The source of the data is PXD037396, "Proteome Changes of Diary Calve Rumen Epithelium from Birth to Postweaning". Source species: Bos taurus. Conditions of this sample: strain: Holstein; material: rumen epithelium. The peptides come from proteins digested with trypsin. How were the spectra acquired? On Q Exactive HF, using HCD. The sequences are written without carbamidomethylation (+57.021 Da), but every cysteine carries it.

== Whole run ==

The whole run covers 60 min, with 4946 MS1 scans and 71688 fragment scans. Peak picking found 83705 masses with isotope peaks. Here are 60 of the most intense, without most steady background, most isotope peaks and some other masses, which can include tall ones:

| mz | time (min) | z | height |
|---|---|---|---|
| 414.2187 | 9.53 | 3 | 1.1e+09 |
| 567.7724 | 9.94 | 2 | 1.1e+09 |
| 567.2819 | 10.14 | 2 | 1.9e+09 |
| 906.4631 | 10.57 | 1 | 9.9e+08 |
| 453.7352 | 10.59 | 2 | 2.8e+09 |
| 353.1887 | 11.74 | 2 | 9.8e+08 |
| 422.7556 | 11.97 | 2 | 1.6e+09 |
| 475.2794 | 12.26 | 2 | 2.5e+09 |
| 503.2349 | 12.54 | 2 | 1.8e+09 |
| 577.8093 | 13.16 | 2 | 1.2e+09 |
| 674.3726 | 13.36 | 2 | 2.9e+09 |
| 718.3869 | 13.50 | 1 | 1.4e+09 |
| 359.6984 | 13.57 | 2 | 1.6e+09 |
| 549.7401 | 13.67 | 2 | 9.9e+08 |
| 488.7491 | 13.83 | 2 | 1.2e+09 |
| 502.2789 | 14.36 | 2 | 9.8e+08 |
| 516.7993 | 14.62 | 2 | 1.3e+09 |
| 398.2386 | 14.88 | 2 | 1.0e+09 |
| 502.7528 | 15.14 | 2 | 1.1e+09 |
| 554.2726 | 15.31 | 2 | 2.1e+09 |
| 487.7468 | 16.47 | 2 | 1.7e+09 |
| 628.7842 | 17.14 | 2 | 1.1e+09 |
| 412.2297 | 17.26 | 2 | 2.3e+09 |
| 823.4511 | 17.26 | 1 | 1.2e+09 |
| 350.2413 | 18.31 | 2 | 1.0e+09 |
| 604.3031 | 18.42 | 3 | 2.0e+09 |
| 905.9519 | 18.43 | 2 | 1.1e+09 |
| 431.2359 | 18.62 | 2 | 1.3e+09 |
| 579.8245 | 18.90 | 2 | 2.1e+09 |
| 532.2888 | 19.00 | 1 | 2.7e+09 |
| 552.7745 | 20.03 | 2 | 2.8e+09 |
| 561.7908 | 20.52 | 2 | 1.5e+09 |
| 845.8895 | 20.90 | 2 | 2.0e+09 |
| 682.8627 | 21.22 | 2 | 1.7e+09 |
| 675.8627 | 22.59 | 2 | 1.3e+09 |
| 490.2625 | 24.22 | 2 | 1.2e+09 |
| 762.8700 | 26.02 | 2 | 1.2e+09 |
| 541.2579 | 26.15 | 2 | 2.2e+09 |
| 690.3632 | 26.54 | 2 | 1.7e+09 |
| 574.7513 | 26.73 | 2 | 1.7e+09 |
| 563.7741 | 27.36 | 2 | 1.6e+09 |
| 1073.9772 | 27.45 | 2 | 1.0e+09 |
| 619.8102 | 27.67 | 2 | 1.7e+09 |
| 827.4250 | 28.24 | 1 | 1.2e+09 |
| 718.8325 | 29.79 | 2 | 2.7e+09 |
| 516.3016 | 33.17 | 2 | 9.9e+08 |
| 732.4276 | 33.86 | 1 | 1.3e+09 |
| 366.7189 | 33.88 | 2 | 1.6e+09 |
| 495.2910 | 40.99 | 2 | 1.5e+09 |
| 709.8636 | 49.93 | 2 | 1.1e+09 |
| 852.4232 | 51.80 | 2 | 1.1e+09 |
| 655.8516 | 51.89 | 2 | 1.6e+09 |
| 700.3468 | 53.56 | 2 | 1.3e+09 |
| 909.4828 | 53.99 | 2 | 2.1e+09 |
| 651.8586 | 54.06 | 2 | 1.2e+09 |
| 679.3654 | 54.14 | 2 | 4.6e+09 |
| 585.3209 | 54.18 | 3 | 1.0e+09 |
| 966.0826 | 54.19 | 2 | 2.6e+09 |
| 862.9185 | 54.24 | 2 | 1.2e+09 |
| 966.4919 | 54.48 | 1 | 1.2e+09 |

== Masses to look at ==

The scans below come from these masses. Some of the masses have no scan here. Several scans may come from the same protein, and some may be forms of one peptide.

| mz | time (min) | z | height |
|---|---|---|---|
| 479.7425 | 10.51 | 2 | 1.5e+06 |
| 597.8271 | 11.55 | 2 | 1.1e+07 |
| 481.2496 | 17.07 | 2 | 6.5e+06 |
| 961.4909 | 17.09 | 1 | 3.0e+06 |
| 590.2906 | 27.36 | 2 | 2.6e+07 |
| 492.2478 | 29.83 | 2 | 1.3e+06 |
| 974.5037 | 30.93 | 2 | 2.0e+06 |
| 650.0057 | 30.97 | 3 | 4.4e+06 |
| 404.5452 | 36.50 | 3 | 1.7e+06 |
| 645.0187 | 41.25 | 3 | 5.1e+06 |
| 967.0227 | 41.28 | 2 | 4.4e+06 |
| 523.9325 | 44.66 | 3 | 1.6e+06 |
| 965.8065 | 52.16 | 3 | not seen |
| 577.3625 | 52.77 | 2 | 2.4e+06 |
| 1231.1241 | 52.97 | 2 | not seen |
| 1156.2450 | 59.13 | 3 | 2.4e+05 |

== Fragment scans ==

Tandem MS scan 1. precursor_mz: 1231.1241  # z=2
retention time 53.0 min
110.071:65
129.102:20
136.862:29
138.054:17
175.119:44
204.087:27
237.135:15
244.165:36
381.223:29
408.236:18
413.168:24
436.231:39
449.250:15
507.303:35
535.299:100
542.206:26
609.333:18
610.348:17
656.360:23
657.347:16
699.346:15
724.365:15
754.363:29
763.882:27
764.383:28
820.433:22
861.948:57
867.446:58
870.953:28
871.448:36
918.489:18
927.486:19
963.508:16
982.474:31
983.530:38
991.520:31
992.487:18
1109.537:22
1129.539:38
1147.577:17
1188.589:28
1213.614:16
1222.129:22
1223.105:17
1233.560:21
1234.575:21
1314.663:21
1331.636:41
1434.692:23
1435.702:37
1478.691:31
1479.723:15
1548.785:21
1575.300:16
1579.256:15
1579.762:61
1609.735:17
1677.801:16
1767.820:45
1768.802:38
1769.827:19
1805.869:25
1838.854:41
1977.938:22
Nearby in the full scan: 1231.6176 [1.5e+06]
Best match: KIEIGDGAELTADFLYDEVHPK with an M+1 precursor
Match confidence: fairly confident, 90%
From: Twinfilin actin binding protein 2 (TWF2, A0AAA9RYK0)
Peak identities: 110.071 imm. H, 129.102 y(1)-H2O, 244.165 y(2), 381.223 y(3), 609.333 y(5), 656.360 b(6), 724.365 y(6), 1147.577 y(9), 1434.692 y(12), 1435.702 y(12) iso1

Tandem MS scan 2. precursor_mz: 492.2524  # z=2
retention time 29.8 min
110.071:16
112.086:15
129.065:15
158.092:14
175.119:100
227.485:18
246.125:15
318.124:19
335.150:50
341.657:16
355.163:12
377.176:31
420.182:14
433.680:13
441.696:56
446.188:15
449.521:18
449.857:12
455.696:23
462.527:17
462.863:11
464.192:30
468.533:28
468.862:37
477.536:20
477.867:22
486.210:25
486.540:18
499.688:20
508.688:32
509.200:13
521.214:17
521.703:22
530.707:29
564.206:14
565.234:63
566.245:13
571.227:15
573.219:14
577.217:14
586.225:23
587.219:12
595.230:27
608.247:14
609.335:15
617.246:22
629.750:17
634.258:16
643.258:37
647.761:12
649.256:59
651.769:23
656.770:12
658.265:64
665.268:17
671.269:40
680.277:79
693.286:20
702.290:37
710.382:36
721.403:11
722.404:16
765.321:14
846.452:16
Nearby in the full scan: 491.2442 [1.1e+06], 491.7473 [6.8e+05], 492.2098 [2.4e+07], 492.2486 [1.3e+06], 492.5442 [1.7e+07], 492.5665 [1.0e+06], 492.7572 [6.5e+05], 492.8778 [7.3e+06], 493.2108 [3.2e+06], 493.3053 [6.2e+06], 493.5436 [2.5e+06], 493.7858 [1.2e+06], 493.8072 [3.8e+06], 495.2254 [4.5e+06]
Best match: SWTYGITR
Match confidence: leaning, 65%
From: Pleckstrin homology domain containing A5 (A0AAA9S6E6), if the peptide is right
Peak identities: 112.086 imm. R-NH3, 158.092 y(1)-NH3, 175.119 y(1), 246.125 a(2), 609.335 y(5), 710.382 y(6)

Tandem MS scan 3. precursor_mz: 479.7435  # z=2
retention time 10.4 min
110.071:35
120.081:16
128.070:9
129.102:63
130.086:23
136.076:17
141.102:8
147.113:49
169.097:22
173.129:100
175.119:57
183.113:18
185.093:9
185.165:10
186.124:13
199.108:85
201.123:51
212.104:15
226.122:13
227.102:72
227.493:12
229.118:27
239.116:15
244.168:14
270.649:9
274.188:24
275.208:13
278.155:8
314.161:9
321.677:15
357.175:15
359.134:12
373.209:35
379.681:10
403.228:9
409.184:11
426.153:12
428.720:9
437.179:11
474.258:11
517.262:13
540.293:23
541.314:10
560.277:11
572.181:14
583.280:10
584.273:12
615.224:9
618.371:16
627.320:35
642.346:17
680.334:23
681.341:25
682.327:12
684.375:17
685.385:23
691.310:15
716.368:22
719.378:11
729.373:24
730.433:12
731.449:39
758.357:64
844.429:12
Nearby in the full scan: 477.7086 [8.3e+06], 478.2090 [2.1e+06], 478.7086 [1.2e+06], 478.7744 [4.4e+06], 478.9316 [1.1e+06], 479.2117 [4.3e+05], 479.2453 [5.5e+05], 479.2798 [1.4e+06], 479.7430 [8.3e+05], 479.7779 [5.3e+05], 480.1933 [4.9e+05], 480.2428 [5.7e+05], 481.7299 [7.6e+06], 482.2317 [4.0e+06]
Best match: TVMSHIDR
Match confidence: confident, 99%
From: N-acetyltaurine hydrolase (PTER, A6QLJ8)
Peak identities: 110.071 imm. H, 173.129 a(2), 175.119 y(1), 183.113 b(2)-H2O, 201.123 b(2), 270.649 y(4)++, 314.161 y(5)++, 379.681 y(6)++, 403.228 y(3), 540.293 y(4), 627.320 y(5), 758.357 y(6)

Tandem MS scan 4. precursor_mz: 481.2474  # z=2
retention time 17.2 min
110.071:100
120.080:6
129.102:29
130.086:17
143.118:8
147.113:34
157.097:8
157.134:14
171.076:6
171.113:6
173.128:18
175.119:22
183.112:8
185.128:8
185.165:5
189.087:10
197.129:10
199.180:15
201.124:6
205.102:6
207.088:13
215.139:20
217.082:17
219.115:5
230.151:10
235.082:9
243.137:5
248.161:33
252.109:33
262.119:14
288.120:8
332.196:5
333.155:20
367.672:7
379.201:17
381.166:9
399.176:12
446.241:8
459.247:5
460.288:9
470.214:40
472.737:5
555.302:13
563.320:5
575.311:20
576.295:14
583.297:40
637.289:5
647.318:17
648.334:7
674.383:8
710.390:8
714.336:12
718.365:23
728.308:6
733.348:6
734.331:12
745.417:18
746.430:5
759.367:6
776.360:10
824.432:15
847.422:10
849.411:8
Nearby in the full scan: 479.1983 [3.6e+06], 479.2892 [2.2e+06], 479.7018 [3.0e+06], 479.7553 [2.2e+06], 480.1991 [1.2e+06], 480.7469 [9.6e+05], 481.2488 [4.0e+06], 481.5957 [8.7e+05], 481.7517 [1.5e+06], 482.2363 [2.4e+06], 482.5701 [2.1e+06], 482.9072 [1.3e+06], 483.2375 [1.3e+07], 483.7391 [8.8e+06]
Best match: HNFAIMTK
Match confidence: confident, 99%
From: Calcium binding protein 39 like (CAB39L, F1MMV6)
Peak identities: 110.071 imm. H, 120.080 imm. F, 129.102 y(1)-H2O, 130.086 y(1)-NH3, 147.113 y(1), 157.134 int(AI-CO), 185.128 int(AI), 230.151 y(2)-H2O, 235.082 b(2)-NH3, 248.161 y(2), 252.109 b(2), 262.119 int(NF), 332.196 int(FAI), 333.155 int(NFA), 379.201 y(3), 381.166 b(3)-H2O, 399.176 b(3), 446.241 int(NFAI), 470.214 b(4), 472.737 precursor-NH3++, 555.302 a(5), 563.320 y(5), 583.297 b(5), 710.390 y(6), 714.336 b(6), 824.432 y(7)

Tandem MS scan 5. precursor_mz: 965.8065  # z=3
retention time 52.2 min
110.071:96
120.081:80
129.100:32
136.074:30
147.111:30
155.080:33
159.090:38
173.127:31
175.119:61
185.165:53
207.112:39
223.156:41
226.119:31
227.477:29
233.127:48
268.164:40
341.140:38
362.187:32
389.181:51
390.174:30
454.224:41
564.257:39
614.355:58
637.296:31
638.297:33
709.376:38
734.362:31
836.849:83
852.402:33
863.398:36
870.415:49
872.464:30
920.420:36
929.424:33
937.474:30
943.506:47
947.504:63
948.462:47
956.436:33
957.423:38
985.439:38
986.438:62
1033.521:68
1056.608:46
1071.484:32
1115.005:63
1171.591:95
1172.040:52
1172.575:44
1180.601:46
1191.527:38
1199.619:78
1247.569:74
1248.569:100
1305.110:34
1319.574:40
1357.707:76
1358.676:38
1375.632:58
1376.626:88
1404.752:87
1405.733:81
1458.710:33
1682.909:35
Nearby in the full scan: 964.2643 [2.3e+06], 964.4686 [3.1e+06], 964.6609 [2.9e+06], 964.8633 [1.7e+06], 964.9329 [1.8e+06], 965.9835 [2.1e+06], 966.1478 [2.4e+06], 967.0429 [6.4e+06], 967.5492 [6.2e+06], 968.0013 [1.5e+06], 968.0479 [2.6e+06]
Best match: SFSDVHTIDLGTHQWDLATSEGLLPR
Match confidence: fairly confident, 90%
From: Rab9 effector protein with kelch motifs (RABEPK, Q5EA50)
Peak identities: 110.071 imm. H, 120.081 imm. F, 159.090 imm. W, 175.119 y(1), 207.112 a(2), 637.296 b(12)++, 920.420 b(16)++, 943.506 y(9), 947.504 y(17)++, 1056.608 y(10), 1171.591 y(21)-H2O++, 1172.575 b(11), 1180.601 y(21)++, 1247.569 b(23)-NH3++, 1357.707 y(12)

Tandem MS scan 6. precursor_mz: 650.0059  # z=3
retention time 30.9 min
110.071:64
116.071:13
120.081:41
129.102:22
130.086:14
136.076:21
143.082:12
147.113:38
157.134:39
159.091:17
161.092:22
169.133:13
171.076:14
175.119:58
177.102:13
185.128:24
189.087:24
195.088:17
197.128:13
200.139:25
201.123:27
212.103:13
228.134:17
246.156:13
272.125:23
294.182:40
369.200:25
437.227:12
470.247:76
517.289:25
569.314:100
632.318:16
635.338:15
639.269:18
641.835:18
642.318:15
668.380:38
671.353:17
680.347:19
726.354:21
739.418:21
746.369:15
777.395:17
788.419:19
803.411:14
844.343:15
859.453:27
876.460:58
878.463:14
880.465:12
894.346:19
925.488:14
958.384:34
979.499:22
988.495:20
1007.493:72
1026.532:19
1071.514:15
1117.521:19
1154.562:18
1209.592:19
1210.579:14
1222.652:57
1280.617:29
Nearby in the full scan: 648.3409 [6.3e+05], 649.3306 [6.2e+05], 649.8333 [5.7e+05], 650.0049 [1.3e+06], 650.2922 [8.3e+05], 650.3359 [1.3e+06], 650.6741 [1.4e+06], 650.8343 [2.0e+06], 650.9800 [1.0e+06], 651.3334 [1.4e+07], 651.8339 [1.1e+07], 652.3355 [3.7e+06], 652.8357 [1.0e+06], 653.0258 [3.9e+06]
Best match: STTWLHPVTGEAVVTGHR
Match confidence: confident, 99%
From: Pleckstrin homology domain containing A5 (A0AAA9S6E6)
Peak identities: 110.071 imm. H, 159.091 imm. W, 161.092 a(2), 169.133 int(PV-CO), 171.076 b(2)-H2O, 175.119 y(1), 189.087 b(2), 195.088 int(GH), 197.128 int(PV), 201.123 int(VT), 272.125 b(3)-H2O, 369.200 y(3), 437.227 int(WLH), 470.247 y(4), 569.314 y(5), 668.380 y(6), 671.353 y(13)-H2O++, 726.354 b(6), 739.418 y(7), 880.465 y(16)++, 925.488 y(9), 1026.532 y(10), 1209.592 b(11), 1222.652 y(12), 1280.617 b(12)

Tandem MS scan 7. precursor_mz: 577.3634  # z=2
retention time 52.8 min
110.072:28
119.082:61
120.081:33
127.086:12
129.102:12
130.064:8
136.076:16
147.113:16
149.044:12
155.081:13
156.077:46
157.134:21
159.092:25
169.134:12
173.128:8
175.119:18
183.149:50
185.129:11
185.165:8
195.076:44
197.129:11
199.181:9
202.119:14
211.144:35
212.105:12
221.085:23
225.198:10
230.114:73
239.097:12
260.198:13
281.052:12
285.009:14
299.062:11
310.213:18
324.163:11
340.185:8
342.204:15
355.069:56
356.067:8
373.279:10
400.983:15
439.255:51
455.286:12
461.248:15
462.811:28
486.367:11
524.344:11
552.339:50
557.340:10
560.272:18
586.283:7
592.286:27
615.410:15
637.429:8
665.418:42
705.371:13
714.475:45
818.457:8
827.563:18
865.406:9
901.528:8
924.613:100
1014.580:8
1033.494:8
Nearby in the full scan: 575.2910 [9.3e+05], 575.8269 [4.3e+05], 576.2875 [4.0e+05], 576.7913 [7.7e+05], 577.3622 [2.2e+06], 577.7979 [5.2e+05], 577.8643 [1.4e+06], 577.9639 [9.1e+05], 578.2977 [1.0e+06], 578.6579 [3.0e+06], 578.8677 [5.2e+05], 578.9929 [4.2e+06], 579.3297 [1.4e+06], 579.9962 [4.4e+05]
Best match: TQPIVEILLK
Match confidence: fairly confident, 95%
Alternatives: TQPILDILLK [doubtful, 5%]
From: Calcium binding protein 39 like (CAB39L, F1MMV6)
Peak identities for the first candidate: 129.102 y(1)-H2O, 147.113 y(1), 202.119 a(2), 212.105 b(2)-H2O, 230.114 b(2), 260.198 y(2), 310.213 int(PIV), 342.204 int(IVE), 373.279 y(3), 439.255 int(PIVE), 455.286 int(IVEI), 462.811 y(8)++, 486.367 y(4), 552.339 int(PIVEI), 615.410 y(5), 714.475 y(6), 827.563 y(7), 924.613 y(8)

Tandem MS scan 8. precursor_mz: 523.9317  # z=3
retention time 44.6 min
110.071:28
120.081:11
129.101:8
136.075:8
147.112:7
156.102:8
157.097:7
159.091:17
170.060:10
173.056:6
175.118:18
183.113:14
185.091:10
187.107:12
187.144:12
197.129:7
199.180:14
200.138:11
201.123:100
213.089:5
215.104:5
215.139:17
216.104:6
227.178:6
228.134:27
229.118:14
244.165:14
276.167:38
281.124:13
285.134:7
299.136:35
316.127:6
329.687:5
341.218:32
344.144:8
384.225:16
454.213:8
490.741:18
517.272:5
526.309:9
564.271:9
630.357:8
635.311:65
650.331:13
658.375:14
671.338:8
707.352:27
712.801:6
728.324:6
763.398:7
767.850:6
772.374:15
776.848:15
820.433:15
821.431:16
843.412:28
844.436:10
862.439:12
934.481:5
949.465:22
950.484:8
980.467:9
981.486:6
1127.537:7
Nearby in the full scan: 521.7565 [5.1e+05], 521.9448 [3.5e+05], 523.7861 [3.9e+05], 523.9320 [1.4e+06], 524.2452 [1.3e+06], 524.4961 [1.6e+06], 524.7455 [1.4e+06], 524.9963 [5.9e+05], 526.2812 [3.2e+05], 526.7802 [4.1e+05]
Best match: DITLFHAMDTLHR
Match confidence: confident, 99%
From: Metastasis associated 1 (MTA1, A0AAA9T4K1)
Peak identities: 110.071 imm. H, 120.081 imm. F, 175.118 y(1), 201.123 a(2), 229.118 b(2), 490.741 y(8)++, 526.309 y(4), 564.271 y(9)++, 671.338 y(11)++, 772.374 y(6), 843.412 y(7), 980.467 y(8), 1127.537 y(9)
Another precursor seems to contribute: LNIGPVCFK, charge 2, m/z 524.29; its peaks: 147.112 y(1), 228.134 b(2), 341.218 b(3), 454.213 y(3), 650.331 y(5), 707.352 y(6), 820.433 y(7), 934.481 y(8)

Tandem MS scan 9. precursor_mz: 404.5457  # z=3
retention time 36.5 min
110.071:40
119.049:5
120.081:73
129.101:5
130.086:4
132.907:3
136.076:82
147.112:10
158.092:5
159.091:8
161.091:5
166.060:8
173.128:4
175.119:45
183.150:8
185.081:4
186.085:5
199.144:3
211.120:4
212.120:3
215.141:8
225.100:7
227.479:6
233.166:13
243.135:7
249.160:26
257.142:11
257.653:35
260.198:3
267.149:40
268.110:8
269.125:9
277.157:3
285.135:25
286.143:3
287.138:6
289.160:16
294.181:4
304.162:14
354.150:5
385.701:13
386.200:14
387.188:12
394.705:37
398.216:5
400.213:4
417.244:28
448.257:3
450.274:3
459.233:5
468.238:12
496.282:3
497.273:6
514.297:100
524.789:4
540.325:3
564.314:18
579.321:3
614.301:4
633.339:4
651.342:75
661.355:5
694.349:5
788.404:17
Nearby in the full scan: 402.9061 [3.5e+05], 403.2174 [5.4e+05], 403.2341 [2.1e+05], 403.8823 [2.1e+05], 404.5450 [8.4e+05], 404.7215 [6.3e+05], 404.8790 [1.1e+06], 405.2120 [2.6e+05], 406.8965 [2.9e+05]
Best match: YIFHSFIER
Match confidence: confident, 99%
From: Inter-alpha-trypsin inhibitor heavy chain H4 (ITIH4, Q3T052)
Peak identities: 110.071 imm. H, 120.081 imm. F, 136.076 imm. Y, 158.092 y(1)-NH3, 175.119 y(1), 225.100 int(HS), 243.135 int(IE), 249.160 a(2), 277.157 b(2), 285.135 int(FH), 287.138 y(2)-NH3, 304.162 y(2), 385.701 y(6)-H2O++, 394.705 y(6)++, 398.216 int(IFH), 400.213 y(3)-NH3, 417.244 y(3), 459.233 y(7)-H2O++, 468.238 y(7)++, 524.789 y(8)++, 564.314 y(4), 633.339 y(5)-H2O, 651.342 y(5), 788.404 y(6)

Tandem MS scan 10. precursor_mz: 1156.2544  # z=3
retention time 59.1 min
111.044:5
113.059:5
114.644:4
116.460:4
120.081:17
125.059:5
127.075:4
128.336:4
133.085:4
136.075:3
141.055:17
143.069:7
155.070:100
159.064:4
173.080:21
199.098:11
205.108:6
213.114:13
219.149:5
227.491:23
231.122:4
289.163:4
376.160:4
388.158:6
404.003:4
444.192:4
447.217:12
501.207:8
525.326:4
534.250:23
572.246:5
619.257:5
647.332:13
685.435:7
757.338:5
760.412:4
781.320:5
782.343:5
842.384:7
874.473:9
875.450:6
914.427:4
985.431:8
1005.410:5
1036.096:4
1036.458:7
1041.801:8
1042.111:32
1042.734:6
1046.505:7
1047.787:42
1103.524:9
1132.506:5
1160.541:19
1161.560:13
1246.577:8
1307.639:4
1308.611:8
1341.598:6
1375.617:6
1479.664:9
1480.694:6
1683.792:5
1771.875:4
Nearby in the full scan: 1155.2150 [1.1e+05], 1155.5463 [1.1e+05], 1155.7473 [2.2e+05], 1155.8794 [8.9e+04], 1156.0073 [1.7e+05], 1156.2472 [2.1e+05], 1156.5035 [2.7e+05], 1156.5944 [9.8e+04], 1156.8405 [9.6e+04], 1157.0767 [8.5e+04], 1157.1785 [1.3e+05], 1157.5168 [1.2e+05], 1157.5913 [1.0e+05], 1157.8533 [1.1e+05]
Best match: unidentified

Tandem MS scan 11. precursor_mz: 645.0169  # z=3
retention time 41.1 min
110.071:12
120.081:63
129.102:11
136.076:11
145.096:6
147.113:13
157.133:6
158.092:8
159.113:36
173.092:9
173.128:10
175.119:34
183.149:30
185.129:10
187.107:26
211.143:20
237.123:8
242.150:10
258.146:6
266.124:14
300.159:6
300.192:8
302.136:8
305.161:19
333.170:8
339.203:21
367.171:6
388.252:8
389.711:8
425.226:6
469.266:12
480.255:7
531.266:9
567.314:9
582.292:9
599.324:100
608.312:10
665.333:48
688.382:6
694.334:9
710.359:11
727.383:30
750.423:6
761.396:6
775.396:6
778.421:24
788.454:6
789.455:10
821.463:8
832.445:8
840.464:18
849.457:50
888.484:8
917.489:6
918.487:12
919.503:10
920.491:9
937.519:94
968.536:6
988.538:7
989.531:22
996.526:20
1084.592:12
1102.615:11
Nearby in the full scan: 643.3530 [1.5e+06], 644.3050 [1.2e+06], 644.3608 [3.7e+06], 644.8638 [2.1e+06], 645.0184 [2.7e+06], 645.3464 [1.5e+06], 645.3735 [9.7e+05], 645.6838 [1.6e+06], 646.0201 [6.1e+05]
Best match: HQTLQGLAFPLQPQAQR
Match confidence: confident, 99%
From: Twinfilin actin binding protein 2 (TWF2, A0AAA9RYK0)
Peak identities: 110.071 imm. H, 120.081 imm. F, 157.133 int(LA-CO), 158.092 y(1)-NH3, 175.119 y(1), 183.149 int(PL-CO), 185.129 int(LA), 211.143 int(PL), 242.150 int(LQ), 266.124 b(2), 333.170 b(6)++, 339.203 int(PLQ), 367.171 b(3), 389.711 b(7)++, 425.226 b(8)++, 469.266 y(8)++, 480.255 b(4), 582.292 y(5)-NH3, 599.324 y(5), 608.312 b(5), 665.333 b(6), 710.359 y(6)-NH3, 727.383 y(6), 750.423 a(7), 761.396 b(7)-NH3, 778.421 b(7), 821.463 a(8), 840.464 y(7), 849.457 b(8), 920.491 y(8)-NH3, 937.519 y(8), 996.526 b(9), 1084.592 y(9)
Another precursor seems to contribute: SVLAETEGILQK, charge 2, m/z 644.36; its peaks: 147.113 y(1), 187.107 b(2), 300.192 b(3), 388.252 y(3), 788.454 y(7), 917.489 y(8)

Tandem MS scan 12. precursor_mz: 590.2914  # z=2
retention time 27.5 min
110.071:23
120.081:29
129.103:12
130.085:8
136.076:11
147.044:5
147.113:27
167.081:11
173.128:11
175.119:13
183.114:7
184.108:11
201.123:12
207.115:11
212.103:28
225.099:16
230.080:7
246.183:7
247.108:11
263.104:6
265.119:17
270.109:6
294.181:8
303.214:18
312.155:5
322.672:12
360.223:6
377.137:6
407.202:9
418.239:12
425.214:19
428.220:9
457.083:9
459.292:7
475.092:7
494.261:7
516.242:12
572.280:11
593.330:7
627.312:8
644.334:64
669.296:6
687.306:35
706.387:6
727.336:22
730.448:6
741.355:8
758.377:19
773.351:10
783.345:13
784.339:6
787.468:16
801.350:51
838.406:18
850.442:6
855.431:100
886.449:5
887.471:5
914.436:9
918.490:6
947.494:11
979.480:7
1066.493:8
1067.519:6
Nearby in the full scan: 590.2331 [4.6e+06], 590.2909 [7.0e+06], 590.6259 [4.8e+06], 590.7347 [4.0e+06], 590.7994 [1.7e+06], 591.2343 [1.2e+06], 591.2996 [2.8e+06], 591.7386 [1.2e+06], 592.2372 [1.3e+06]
Best match: LSEEQVAEFK
Match confidence: fairly confident, 90%
From: CALML5 protein (CALML5, A4IFQ6)
Peak identities: 120.081 imm. F, 129.103 y(1)-H2O, 130.085 y(1)-NH3, 147.113 y(1), 173.128 a(2), 183.114 b(2)-H2O, 201.123 b(2), 294.181 y(2), 312.155 b(3)-H2O, 494.261 y(4), 593.330 y(5), 979.480 y(8), 1066.493 y(9)

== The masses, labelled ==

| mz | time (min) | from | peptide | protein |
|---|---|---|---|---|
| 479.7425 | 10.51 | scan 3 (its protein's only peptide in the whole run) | TVMSHIDR | PTER (rests on one peptide) |
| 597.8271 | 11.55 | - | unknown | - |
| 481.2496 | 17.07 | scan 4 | HNFAIMTK | CAB39L |
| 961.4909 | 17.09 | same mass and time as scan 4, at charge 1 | HNFAIMTK | CAB39L |
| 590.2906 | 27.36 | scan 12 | LSEEQVAEFK | CALML5 |
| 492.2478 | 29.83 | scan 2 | SWTYGITR (uncertain) | Pleckstrin homology domain containing A5 (A0AAA9S6E6), if the peptide is right |
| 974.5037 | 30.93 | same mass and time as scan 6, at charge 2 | STTWLHPVTGEAVVTGHR | Pleckstrin homology domain containing A5 (A0AAA9S6E6) |
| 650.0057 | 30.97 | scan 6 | STTWLHPVTGEAVVTGHR | Pleckstrin homology domain containing A5 (A0AAA9S6E6) |
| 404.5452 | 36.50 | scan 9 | YIFHSFIER | ITIH4 |
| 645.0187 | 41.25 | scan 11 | HQTLQGLAFPLQPQAQR | TWF2 |
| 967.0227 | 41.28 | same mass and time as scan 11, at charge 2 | HQTLQGLAFPLQPQAQR | TWF2 |
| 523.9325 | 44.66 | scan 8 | DITLFHAMDTLHR | MTA1 |
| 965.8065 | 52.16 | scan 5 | SFSDVHTIDLGTHQWDLATSEGLLPR | RABEPK |
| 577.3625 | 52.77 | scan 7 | TQPIVEILLK | CAB39L |
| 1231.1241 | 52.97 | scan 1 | KIEIGDGAELTADFLYDEVHPK with an M+1 precursor | TWF2 |
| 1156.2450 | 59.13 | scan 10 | unknown | - |

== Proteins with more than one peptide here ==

- Scans 1 and 11: 2 peptides of Twinfilin actin binding protein 2 (TWF2, A0AAA9RYK0). These scans cover residues 212-228 and 334-355 of its 399 residues.
- Scans 4 and 7: 2 peptides of Calcium binding protein 39 like (CAB39L, F1MMV6). These scans cover residues 270-277 and 317-326 of its 367 residues.